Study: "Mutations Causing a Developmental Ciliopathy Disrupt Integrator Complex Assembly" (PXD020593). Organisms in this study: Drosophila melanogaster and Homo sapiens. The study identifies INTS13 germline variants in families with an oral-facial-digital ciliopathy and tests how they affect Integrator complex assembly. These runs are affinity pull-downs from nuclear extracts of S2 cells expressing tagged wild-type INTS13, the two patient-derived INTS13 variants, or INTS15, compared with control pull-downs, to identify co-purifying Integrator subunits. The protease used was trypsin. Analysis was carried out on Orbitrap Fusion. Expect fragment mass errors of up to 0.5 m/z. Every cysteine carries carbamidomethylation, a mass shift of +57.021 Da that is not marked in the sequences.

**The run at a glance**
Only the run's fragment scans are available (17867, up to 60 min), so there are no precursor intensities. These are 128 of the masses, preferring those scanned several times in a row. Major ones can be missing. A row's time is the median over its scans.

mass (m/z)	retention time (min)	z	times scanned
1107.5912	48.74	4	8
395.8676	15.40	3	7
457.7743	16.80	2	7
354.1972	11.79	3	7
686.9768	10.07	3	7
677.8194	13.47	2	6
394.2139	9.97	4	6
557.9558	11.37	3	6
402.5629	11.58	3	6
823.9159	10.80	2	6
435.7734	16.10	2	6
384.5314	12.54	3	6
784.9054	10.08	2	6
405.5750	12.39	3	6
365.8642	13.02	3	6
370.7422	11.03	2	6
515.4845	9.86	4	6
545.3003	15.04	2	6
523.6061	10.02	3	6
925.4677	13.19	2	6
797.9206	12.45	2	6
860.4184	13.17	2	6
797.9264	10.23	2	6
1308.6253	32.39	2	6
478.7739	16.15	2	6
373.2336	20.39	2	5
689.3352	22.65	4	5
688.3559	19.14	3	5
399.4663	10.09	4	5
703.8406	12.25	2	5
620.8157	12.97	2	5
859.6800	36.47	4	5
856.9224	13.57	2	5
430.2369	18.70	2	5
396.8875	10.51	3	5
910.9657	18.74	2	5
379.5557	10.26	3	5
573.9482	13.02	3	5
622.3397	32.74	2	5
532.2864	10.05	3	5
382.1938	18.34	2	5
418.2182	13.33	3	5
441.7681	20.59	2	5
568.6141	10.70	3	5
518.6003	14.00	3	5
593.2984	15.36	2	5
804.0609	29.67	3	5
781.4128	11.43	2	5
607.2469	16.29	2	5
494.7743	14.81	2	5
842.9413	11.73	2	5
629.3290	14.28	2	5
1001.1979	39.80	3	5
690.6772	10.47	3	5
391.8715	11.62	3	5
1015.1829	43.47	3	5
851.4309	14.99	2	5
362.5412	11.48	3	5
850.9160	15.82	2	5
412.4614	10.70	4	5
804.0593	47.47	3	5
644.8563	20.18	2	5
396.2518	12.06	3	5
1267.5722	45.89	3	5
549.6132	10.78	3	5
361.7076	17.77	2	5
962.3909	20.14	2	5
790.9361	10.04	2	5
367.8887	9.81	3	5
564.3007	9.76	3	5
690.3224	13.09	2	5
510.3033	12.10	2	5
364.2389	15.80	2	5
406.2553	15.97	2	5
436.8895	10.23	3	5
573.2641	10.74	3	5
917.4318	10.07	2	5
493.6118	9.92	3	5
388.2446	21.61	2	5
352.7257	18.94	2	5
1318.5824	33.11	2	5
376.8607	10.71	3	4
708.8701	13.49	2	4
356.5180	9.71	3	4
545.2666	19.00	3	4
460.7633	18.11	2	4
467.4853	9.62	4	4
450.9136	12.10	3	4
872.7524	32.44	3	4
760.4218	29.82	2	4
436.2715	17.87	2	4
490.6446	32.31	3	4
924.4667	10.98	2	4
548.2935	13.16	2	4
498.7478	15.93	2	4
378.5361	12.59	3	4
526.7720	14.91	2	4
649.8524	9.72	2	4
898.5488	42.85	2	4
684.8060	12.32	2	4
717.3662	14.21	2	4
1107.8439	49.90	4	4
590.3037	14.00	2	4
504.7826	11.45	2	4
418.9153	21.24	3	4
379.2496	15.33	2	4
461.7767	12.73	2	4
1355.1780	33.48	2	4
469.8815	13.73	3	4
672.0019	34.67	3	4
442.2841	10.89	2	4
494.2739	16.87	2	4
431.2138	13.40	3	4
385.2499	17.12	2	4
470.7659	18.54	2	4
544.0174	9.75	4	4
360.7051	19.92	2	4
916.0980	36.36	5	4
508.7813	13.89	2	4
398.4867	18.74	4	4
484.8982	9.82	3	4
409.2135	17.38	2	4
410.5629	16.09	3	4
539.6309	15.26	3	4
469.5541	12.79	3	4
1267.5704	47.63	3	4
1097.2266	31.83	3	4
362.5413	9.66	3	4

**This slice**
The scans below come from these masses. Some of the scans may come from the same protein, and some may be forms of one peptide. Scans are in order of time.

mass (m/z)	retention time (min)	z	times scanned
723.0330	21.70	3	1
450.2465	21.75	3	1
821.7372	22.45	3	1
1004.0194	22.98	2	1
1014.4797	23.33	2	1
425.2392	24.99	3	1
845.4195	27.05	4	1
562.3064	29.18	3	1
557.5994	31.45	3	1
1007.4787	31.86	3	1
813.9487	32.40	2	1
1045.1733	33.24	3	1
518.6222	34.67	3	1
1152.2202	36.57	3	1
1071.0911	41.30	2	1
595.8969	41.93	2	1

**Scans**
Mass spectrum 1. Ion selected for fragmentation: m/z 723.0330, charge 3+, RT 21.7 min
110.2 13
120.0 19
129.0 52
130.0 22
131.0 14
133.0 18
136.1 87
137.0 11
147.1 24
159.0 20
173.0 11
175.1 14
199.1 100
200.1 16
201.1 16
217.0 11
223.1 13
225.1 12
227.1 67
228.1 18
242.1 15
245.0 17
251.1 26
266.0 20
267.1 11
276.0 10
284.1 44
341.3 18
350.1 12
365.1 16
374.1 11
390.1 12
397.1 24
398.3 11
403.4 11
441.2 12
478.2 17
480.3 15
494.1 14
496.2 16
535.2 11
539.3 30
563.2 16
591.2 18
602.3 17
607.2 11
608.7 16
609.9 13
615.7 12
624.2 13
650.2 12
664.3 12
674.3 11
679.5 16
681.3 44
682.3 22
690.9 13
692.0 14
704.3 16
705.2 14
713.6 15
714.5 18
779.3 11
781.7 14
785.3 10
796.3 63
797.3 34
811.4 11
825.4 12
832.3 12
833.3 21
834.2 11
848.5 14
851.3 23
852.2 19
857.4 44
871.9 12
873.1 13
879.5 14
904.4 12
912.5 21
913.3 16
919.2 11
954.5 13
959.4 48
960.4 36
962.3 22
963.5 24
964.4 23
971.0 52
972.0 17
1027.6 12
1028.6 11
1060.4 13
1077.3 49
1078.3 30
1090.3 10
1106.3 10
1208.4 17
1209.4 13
Top candidate: IIVQHLEEDMYDGQVLHK
Match probability: 99%
Competing matches: none close
Protein: GH23568p (parvin, Q9VWD0)
Identified fragments: {"199.1": "a2 or y3²⁺", "136.1": "Imm-Y", "227.1": "b2", "796.3": "y7", "971.0": "y16²⁺", "129.0": "y1-H2O", "959.4": "y8", "681.3": "y6", "857.4": "y14²⁺", "284.1": "y2", "960.4": "y8 13C", "797.3": "y7 13C", "539.3": "b9²⁺", "147.1": "y1", "397.1": "y3", "682.3": "y6 13C", "833.3": "b7", "266.0": "y2-H2O", "591.2": "b5", "341.3": "y6²⁺", "1208.4": "b10", "478.2": "y4-H2O", "496.2": "y4", "563.2": "a5", "704.3": "b6", "480.3": "y8²⁺", "624.2": "y5", "1209.4": "b10 13C", "1027.6": "y17²⁺", "664.3": "y6-NH3", "779.3": "y7-NH3", "834.2": "b7 13C"}

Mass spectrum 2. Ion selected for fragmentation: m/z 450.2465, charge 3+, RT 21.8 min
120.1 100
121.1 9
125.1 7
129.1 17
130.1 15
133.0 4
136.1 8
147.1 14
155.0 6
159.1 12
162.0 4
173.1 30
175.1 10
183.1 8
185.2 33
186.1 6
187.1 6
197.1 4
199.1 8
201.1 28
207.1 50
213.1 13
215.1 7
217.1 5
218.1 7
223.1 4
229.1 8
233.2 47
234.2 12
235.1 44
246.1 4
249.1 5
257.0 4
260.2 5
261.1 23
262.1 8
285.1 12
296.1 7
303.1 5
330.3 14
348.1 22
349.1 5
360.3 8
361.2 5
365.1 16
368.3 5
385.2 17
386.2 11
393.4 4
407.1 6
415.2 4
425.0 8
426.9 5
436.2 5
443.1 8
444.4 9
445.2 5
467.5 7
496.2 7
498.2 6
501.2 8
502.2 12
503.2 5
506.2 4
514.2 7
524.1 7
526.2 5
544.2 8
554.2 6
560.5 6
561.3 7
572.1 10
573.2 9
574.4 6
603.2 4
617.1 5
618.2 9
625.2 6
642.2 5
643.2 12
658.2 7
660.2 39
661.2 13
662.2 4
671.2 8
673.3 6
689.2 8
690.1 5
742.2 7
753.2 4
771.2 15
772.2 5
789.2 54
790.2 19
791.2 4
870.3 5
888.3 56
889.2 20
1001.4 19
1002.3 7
Top candidate: LSFLVEGTHFAK
Match probability: 99%
Competing matches: none close
Protein: RE62284p (Ced-12, Q8MS15)
Identified fragments: {"120.1": "Imm-F", "888.3": "y8", "789.2": "y7", "660.2": "y6", "173.1": "a2", "201.1": "b2", "348.1": "b3", "889.2": "y8 13C", "790.2": "y7 13C", "1001.4": "y9", "365.1": "y3", "771.2": "y7-H2O", "147.1": "y1", "661.2": "y6 13C", "502.2": "y4", "643.2": "y6-NH3", "618.2": "y11²⁺", "443.1": "b4-H2O", "501.2": "y9²⁺", "1002.3": "y9 13C", "218.1": "y2", "772.2": "y7-H2O 13C", "503.2": "y4 13C", "603.2": "y5"}

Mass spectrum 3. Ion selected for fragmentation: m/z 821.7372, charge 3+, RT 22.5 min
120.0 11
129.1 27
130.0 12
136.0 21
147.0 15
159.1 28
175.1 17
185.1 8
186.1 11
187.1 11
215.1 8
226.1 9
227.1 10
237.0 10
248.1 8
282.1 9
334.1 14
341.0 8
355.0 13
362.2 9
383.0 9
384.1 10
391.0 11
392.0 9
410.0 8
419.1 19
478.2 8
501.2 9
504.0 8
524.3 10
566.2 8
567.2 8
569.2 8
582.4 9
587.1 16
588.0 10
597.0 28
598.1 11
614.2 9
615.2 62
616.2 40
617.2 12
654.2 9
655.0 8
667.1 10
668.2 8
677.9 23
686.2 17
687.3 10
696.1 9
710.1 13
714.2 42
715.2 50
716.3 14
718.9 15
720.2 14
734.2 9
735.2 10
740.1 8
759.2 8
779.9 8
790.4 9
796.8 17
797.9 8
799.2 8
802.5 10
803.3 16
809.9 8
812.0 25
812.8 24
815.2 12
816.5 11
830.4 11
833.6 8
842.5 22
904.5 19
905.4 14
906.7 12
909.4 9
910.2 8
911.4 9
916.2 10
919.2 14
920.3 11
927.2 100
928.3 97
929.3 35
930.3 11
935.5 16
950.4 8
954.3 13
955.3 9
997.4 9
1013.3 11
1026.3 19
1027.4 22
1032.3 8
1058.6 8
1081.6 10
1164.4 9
Top candidate: QGAGGGVAGGELSYARSNNTVDNIR
Match probability: 90%
Competing matches: none close
Protein: Palmitoyltransferase ZDHHC8 (Zdhhc8, Q9W345)
Identified fragments: {"812.0": "y14²⁺", "136.0": "Imm-Y", "175.1": "y1", "954.3": "b12", "186.1": "b2", "955.3": "b12 13C", "1032.3": "y9", "410.0": "b6-H2O"}

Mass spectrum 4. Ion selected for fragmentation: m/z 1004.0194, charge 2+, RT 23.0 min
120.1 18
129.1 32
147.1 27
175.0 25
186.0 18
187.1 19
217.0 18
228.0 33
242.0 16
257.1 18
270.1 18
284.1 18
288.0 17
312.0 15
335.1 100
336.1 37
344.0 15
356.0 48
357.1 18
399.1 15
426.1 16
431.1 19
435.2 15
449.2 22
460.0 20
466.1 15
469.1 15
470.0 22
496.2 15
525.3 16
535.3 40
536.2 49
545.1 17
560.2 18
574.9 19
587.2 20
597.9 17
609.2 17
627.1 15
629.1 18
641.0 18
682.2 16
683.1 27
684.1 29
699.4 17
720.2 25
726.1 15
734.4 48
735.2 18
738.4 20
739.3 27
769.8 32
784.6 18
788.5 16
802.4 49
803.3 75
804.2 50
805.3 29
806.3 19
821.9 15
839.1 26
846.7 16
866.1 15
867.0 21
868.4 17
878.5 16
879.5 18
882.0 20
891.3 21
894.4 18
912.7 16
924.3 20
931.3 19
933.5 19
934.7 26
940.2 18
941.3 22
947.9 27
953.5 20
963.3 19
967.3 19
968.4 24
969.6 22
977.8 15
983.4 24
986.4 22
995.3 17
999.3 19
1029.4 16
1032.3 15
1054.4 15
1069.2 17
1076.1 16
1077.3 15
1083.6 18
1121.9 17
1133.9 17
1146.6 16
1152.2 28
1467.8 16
Top candidate: none found

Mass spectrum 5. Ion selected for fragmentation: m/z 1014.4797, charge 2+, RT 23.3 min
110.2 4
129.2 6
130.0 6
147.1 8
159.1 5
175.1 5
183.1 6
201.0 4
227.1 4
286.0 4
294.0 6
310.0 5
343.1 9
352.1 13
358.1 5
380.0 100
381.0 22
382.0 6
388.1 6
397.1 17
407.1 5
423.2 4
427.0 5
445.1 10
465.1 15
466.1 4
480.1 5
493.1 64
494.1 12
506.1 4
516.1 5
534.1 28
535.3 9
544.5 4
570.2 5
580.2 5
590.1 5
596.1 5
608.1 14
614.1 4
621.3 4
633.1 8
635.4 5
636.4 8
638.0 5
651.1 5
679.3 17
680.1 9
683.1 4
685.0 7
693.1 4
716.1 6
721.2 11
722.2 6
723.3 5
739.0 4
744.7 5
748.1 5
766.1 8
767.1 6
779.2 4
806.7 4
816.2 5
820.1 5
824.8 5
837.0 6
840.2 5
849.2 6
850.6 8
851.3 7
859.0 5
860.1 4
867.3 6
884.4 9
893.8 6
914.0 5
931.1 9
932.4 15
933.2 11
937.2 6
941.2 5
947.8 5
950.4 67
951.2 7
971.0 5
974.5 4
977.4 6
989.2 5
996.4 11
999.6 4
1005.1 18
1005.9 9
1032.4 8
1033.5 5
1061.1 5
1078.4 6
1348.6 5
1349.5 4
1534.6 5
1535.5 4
Top candidate: no reliable match

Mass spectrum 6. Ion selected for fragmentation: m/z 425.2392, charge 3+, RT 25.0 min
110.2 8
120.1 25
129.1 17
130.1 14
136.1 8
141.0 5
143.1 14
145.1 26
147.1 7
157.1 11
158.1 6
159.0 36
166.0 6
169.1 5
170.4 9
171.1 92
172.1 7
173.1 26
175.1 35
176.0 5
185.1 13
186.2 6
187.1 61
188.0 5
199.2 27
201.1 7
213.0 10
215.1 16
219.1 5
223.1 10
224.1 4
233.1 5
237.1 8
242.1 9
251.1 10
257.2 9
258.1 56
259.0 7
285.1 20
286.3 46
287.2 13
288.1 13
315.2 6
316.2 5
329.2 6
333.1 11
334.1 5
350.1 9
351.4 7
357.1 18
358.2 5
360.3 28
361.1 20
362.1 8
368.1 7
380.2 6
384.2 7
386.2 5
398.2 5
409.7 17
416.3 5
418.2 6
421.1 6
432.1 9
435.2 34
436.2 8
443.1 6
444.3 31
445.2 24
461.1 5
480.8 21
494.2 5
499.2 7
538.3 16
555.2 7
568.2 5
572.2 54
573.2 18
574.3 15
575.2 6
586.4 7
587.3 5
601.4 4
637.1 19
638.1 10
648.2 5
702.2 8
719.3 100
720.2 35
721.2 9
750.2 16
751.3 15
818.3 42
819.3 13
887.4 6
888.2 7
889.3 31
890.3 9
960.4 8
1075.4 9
Top candidate: VVDAAVFHFLR
Match probability: 99%
Competing matches: none close
Protein: Bystin (bys, P51406)
Identified fragments: {"719.3": "y5", "171.1": "a2", "572.2": "y4", "818.3": "y6", "175.1": "y1", "720.2": "y5 13C", "435.2": "y3", "889.3": "y7", "360.3": "y5²⁺", "199.2": "b2", "120.1": "Imm-F", "480.8": "y8²⁺", "357.1": "a4", "573.2": "y4 13C", "409.7": "y6²⁺", "538.3": "y9²⁺", "819.3": "y6 13C", "288.1": "y2", "157.1": "y1-H2O", "1075.4": "y9", "890.3": "y7 13C", "960.4": "y8", "436.2": "y3 13C", "418.2": "y3-NH3"}

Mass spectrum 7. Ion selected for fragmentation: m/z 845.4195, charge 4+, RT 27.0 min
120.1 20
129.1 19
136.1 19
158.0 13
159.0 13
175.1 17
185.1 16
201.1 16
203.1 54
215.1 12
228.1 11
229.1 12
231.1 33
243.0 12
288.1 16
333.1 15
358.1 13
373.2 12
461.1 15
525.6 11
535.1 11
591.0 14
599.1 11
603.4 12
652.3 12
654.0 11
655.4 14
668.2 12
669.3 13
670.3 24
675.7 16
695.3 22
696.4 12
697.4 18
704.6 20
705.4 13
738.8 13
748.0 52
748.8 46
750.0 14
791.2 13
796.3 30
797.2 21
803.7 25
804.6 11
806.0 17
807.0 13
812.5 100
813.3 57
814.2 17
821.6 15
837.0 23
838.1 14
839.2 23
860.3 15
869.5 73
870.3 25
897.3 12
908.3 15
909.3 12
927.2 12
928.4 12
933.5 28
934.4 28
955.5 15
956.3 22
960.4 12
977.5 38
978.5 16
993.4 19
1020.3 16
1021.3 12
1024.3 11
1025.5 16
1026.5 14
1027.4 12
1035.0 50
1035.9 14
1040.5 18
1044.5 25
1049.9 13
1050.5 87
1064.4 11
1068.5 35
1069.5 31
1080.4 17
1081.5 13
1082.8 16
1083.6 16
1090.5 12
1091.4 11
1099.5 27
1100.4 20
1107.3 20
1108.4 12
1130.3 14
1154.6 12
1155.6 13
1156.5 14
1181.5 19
Top candidate: MVGLLRPSTIIEDSELESSDVSSHTSFQSAR
Match probability: 99%
Competing matches: none close
Protein: LD08056p (sip2, Q7KTL5)
Identified fragments: {"812.5": "b15-H2O²⁺ or y15²⁺", "1050.5": "b10-H2O or y29³⁺", "869.5": "y16²⁺", "203.1": "a2", "1035.0": "y19²⁺", "977.5": "y18²⁺", "1068.5": "b10", "231.1": "b2 or y4²⁺", "796.3": "y7", "933.5": "y8 or b17-H2O²⁺", "1099.5": "y20²⁺", "670.3": "b6", "695.3": "y6", "120.1": "Imm-F", "1107.3": "y10", "1181.5": "b11", "175.1": "y1", "1020.3": "y9", "288.1": "b3", "333.1": "y3", "955.5": "b9", "461.1": "y4", "821.6": "b15²⁺", "158.0": "y1-NH3", "1021.3": "y9 13C", "696.4": "y6 13C", "1108.4": "y10 13C", "373.2": "a4", "228.1": "y2-H2O"}

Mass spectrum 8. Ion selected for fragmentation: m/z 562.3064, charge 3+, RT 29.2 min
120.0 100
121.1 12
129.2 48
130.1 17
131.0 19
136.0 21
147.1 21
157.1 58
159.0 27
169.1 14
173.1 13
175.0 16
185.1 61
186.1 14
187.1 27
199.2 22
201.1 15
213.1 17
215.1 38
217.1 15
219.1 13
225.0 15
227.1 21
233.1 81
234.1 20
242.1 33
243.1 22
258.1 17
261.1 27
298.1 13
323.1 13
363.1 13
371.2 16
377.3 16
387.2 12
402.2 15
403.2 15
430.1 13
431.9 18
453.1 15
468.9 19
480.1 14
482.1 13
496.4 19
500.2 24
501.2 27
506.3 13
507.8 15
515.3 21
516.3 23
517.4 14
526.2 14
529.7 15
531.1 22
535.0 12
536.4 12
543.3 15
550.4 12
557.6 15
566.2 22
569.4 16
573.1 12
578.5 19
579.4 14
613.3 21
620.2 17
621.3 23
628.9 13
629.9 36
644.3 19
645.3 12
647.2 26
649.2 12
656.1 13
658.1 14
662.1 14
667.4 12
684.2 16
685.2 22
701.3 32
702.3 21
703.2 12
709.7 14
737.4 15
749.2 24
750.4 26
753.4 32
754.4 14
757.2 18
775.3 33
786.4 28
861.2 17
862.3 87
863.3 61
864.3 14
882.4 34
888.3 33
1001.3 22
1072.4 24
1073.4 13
Top candidate: LALEWALIQFHSEK
Match probability: 99%
Competing matches: none close
Protein: DNA repair protein RAD50 (rad50, Q9W252)
Identified fragments: {"120.0": "Imm-F", "185.1": "b2", "157.1": "a2", "629.9": "y10²⁺", "775.3": "y6", "888.3": "y7", "786.4": "y13²⁺", "159.0": "Imm-W", "647.2": "y5", "1072.4": "y9", "500.2": "y4", "1001.3": "y8", "613.3": "b5", "147.1": "y1", "684.2": "b6", "662.1": "b11²⁺", "1073.4": "y9 13C", "363.1": "y3", "298.1": "b3"}

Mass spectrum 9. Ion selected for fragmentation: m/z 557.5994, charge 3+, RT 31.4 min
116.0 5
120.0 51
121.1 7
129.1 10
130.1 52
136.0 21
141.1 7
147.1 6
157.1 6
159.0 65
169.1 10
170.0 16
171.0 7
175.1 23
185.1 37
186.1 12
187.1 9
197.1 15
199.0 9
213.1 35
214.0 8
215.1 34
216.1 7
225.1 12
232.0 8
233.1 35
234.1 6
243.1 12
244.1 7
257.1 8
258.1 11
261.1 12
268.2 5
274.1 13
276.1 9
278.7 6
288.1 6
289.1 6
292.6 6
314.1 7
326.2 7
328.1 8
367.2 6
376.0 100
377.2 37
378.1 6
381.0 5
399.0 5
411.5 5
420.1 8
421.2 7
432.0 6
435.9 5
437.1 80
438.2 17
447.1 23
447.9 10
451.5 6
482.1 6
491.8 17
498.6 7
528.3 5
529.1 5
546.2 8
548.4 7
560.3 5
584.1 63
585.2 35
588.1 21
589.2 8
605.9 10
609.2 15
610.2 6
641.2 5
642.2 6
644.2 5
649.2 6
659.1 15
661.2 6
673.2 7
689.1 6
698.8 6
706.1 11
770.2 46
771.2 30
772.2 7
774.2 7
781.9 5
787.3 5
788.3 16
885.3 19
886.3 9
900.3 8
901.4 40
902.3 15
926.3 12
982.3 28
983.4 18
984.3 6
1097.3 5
Top candidate: ELAPYDPDWFYVR
Match probability: 99%
Competing matches: none close
Protein: Small ribosomal subunit protein eS19A (RpS19a, P39018)
Identified fragments: {"437.1": "y3", "159.0": "Imm-W", "584.1": "y4", "120.0": "Imm-F", "770.2": "y5", "901.4": "b8", "215.1": "a2", "982.3": "y7", "175.1": "y1", "136.0": "Imm-Y", "885.3": "y6", "983.4": "y7 13C", "491.8": "y7²⁺", "438.2": "y3 13C", "902.3": "b8 13C", "274.1": "y2", "243.1": "b2", "225.1": "b2-H2O", "886.3": "y6 13C", "546.2": "a5", "257.1": "y2-NH3", "420.1": "y3-NH3", "314.1": "b3", "689.1": "b6", "1097.3": "y8"}

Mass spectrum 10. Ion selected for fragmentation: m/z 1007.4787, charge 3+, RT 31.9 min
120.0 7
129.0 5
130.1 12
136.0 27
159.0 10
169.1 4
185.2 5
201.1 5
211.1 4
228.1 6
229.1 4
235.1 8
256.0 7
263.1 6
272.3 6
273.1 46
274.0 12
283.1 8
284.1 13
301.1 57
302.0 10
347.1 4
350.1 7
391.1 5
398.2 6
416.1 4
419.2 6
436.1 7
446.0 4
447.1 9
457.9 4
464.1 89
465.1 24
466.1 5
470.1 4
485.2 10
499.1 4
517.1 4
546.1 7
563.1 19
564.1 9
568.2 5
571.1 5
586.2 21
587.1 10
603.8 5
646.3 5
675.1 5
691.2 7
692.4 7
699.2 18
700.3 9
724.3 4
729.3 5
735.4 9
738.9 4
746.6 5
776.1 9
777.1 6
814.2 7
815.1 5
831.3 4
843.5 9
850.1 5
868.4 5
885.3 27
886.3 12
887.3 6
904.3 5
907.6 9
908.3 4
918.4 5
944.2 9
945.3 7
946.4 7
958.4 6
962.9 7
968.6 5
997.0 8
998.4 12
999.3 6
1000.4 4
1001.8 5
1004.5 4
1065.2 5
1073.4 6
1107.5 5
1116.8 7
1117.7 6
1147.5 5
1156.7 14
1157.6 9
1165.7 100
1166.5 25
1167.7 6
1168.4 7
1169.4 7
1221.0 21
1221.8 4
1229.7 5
Top candidate: NWYVQPSCATSGDGLSEGLIWLTSNHK
Match probability: 99%
Competing matches: none close
Protein: ADP-ribosylation factor 6 (Arf6, P40946)
Identified fragments: {"1165.7": "y22²⁺", "464.1": "b3", "301.1": "b2", "273.1": "a2", "885.3": "y7", "136.0": "Imm-Y", "465.1": "b3 13C", "1221.0": "y23-NH3²⁺ or y23-H2O²⁺", "586.2": "y5", "563.1": "b4", "699.2": "y6", "284.1": "y2", "998.4": "y8", "886.3": "y7 13C", "130.1": "y1-NH3", "485.2": "y4", "587.1": "y5 13C", "159.0": "Imm-W", "700.3": "y6 13C", "907.6": "y17²⁺ or y25³⁺", "564.1": "b4 13C", "447.1": "b3-NH3", "691.2": "b5", "546.1": "b4-NH3", "1168.4": "y10", "436.1": "a3", "999.3": "y8 13C", "398.2": "y3", "1073.4": "y20²⁺", "868.4": "y7-NH3", "568.2": "y5-H2O", "129.0": "y1-H2O"}

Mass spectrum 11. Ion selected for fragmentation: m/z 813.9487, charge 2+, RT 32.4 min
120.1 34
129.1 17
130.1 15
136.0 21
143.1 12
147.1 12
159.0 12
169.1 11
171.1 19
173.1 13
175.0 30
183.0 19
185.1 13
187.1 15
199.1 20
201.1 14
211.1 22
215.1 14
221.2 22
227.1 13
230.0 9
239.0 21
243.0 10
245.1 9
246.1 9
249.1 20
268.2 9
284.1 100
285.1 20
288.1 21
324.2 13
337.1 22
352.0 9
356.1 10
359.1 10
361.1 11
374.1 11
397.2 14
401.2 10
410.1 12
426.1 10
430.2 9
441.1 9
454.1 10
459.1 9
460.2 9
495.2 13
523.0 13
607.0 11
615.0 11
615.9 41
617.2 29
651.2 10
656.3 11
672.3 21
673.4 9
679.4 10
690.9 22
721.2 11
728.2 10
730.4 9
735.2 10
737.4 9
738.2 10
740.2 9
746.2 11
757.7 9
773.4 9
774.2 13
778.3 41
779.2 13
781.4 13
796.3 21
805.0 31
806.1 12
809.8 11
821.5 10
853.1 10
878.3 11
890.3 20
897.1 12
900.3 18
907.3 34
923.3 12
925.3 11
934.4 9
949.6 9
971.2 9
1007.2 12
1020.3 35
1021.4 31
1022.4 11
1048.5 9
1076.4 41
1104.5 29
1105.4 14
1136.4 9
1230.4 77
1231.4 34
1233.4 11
Top candidate: GIILPLLEGGDCTLR
Match probability: 99%
Competing matches: none close
Protein: Bystin (bys, P51406)
Identified fragments: {"284.1": "b3", "1230.4": "y11", "615.9": "y11²⁺", "778.3": "y7", "1020.3": "y9", "1231.4": "y11 13C", "907.3": "y8", "805.0": "prec-H2O²⁺", "175.0": "y1", "288.1": "y2", "672.3": "y12²⁺", "890.3": "y8-NH3", "171.1": "b2", "397.2": "b4", "779.2": "y7 13C", "143.1": "a2", "721.2": "y6", "454.1": "y8²⁺"}

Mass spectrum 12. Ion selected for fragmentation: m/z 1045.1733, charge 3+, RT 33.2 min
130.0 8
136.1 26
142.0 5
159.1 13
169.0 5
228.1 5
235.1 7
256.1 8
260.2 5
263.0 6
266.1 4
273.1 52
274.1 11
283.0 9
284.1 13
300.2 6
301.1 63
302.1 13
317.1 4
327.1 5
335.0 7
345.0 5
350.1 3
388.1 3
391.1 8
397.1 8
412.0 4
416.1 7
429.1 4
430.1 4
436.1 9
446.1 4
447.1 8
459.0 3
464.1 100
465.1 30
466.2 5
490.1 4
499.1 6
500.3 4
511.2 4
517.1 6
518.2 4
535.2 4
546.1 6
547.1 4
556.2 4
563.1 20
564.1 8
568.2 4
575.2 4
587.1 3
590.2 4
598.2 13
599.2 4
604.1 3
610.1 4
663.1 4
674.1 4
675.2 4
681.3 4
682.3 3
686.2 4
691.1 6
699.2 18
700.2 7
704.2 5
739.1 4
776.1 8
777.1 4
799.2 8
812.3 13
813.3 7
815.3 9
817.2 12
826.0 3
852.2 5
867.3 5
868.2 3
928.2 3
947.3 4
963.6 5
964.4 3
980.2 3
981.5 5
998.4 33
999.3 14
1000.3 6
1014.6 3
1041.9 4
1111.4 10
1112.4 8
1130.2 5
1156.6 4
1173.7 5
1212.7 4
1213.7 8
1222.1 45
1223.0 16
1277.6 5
Compared with scan 10, the neutral mass is about 113.08 Da heavier. Recurring here: scan 10's b2, b3 and b4. Shifted by that mass: that scan's y2 to 397.1 (y3 here), y3 to 511.2 (y4 here), y4 to 598.2 (y5 here), y5 to 699.2 (y6 here), y6 to 812.3 (y7 here).
Top candidate: NWYVQPSCATSGDGLSEGLIWLTSNHKL
Match probability: 99%
Competing matches: none close
Protein: ADP-ribosylation factor 6 (Arf6, P40946)
Identified fragments: {"464.1": "b3", "301.1": "b2", "273.1": "a2", "1222.1": "y23²⁺", "998.4": "y8", "465.1": "b3 13C", "136.1": "Imm-Y", "563.1": "b4", "699.2": "y6", "999.3": "y8 13C", "812.3": "y7", "598.2": "y5", "284.1": "b2-NH3", "159.1": "Imm-W", "1111.4": "y9", "815.3": "y23³⁺", "436.1": "a3", "283.0": "b2-H2O", "256.1": "y4²⁺", "447.1": "b3-NH3", "397.1": "y3", "564.1": "b4 13C", "1112.4": "y9 13C", "813.3": "y7 13C", "700.2": "y6 13C", "546.1": "b4-NH3", "260.2": "y2", "511.2": "y4", "446.1": "b3-H2O", "599.2": "y5 13C"}

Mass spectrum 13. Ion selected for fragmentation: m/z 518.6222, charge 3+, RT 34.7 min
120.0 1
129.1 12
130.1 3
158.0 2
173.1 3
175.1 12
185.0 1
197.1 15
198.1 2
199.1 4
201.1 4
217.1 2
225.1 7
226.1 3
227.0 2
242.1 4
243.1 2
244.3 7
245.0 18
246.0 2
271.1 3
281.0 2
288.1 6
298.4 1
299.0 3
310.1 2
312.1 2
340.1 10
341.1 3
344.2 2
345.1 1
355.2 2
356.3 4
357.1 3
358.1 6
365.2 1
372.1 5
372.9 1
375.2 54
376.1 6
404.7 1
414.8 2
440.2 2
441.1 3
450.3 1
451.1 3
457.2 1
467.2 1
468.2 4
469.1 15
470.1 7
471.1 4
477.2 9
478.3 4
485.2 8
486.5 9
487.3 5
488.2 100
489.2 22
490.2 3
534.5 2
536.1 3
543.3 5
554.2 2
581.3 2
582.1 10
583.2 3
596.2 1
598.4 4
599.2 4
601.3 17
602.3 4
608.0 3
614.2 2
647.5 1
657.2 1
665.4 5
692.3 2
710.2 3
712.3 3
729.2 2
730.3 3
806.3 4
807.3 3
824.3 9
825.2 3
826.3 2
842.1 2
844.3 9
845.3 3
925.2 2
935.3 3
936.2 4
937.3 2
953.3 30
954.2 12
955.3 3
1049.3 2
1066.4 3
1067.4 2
Top candidate: [Gln->pyro-Glu]-QLDELKNELLSLR
Match probability: 99%
Competing matches: none close
Protein: Large ribosomal subunit protein uL29 (RpL35-RA, C6SV02)
Identified fragments: {"488.2": "y4", "375.2": "y3", "953.3": "b8", "489.2": "y4 13C", "245.0": "y4²⁺", "601.3": "y5", "197.1": "a2", "469.1": "b4", "954.2": "b8 13C", "175.1": "y1", "582.1": "b5", "340.1": "b3", "486.5": "y8²⁺", "844.3": "y7", "824.3": "b7", "477.2": "b8²⁺", "225.1": "b2", "288.1": "y2", "376.1": "y3 13C", "358.1": "y3-NH3", "665.4": "y11²⁺", "543.3": "y9²⁺", "602.3": "y5 13C", "825.2": "b7 13C", "583.2": "b5 13C", "845.3": "y7 13C", "710.2": "b6", "271.1": "y2-NH3", "451.1": "b4-H2O", "608.0": "y10²⁺", "1066.4": "b9", "1067.4": "b9 13C"}

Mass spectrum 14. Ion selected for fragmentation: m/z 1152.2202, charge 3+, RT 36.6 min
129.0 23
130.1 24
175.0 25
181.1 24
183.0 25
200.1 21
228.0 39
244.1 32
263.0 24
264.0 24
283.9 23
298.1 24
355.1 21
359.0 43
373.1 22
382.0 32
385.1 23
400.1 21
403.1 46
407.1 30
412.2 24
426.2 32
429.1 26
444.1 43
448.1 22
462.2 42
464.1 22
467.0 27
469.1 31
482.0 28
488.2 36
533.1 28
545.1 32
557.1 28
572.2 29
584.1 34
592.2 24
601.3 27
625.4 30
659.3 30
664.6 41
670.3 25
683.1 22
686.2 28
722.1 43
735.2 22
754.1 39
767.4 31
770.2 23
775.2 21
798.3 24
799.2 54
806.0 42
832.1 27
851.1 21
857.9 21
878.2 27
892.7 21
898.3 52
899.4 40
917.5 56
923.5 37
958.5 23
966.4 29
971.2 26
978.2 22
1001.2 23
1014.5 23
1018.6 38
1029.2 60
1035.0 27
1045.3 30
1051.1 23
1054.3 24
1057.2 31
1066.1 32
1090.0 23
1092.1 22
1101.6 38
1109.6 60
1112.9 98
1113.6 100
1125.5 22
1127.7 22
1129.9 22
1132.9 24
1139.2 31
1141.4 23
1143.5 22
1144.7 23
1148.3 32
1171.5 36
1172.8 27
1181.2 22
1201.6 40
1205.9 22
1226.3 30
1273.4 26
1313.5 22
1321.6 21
Top candidate: SHSIFNIVLNLTDLSSDDGLSSDTDSSTASSLR
Match probability: 90%
Competing matches: none close
Identified fragments: {"799.2": "b7", "898.3": "b8", "462.2": "y4", "923.5": "y9", "1139.2": "y11", "407.1": "b4-H2O", "1226.3": "y12", "572.2": "b5", "686.2": "b6", "533.1": "y5", "670.3": "b12²⁺", "175.0": "y1", "1001.2": "y20²⁺", "1125.5": "b10", "1313.5": "y13", "400.1": "b7²⁺", "1321.6": "b12-H2O"}

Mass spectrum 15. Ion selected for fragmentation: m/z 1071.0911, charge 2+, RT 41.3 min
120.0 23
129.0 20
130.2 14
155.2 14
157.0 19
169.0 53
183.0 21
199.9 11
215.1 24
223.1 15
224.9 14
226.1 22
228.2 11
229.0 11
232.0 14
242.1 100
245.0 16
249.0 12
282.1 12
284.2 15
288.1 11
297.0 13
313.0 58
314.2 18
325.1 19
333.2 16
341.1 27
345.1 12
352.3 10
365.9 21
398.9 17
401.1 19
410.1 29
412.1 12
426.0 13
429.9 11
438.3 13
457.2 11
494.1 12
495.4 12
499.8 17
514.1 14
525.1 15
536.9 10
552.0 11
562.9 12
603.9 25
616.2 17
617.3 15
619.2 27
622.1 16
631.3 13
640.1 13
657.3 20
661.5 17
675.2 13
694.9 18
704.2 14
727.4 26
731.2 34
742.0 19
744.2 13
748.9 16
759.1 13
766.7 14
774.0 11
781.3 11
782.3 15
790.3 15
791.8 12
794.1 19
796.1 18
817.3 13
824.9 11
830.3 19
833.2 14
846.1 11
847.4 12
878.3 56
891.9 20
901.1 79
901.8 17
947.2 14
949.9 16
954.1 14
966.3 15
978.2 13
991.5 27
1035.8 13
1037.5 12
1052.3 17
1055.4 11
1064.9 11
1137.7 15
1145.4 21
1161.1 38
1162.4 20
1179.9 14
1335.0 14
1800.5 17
Top candidate: ALGVPALQDDGLIFLWVTGR
Match probability: 99%
Competing matches: none close
Protein: N(6)-adenosine-methyltransferase MT-A70-like protein (Mettl3, Q9VCE6)
Identified fragments: {"242.1": "b3", "901.1": "y16²⁺", "313.0": "a4", "878.3": "y7", "731.2": "y6", "410.1": "a5", "991.5": "y8", "341.1": "b4", "215.1": "y2-NH3", "120.0": "Imm-F", "157.0": "a2 or y1-H2O", "622.1": "b7", "333.2": "y3", "232.0": "y2", "438.3": "b5", "847.4": "b9-H2O", "1037.5": "b11"}

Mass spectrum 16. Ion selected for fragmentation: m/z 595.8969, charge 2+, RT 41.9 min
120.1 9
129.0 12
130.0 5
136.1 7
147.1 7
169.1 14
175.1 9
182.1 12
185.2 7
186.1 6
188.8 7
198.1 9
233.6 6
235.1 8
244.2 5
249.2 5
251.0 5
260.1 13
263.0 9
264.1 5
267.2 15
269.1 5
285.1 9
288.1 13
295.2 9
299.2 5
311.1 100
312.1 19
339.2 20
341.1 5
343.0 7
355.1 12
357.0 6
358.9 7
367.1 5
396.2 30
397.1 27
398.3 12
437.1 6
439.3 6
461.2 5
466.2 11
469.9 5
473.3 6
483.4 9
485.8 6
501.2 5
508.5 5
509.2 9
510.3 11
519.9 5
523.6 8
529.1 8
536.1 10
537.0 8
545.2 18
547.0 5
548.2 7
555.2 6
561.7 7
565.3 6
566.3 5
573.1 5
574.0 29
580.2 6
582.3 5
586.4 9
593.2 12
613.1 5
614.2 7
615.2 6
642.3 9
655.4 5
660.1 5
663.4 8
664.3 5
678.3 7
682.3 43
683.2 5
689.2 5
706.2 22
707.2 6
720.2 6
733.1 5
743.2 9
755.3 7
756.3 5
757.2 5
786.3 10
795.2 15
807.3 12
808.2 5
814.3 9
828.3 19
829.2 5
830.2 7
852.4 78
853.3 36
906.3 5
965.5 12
Top candidate: unidentified

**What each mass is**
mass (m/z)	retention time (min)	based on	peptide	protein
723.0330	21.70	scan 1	IIVQHLEEDMYDGQVLHK	parvin
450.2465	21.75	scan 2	LSFLVEGTHFAK	Ced-12
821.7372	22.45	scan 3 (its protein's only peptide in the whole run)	QGAGGGVAGGELSYARSNNTVDNIR	Zdhhc8 (rests on one peptide)
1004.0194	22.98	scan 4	no label	-
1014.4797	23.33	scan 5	no label	-
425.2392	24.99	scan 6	VVDAAVFHFLR	bys
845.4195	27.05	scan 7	MVGLLRPSTIIEDSELESSDVSSHTSFQSAR	sip2
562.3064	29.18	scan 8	LALEWALIQFHSEK	rad50
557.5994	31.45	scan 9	ELAPYDPDWFYVR	RpS19a
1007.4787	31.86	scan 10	NWYVQPSCATSGDGLSEGLIWLTSNHK	Arf6
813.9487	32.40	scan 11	GIILPLLEGGDCTLR	bys
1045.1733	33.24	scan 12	NWYVQPSCATSGDGLSEGLIWLTSNHKL	Arf6
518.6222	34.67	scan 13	[Gln->pyro-Glu]-QLDELKNELLSLR	RpL35-RA
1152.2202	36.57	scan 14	SHSIFNIVLNLTDLSSDDGLSSDTDSSTASSLR	-
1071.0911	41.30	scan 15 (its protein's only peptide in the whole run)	ALGVPALQDDGLIFLWVTGR	Mettl3 (rests on one peptide)
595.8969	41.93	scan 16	no label	-

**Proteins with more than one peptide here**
- Scans 6 and 11: 2 peptides of Bystin (bys, P51406). These scans cover residues 270-284 and 337-347 of its 436 residues.
- Scans 10 and 12: 2 peptides of ADP-ribosylation factor 6 (Arf6, P40946). These scans cover residues 148-175 of its 175 residues.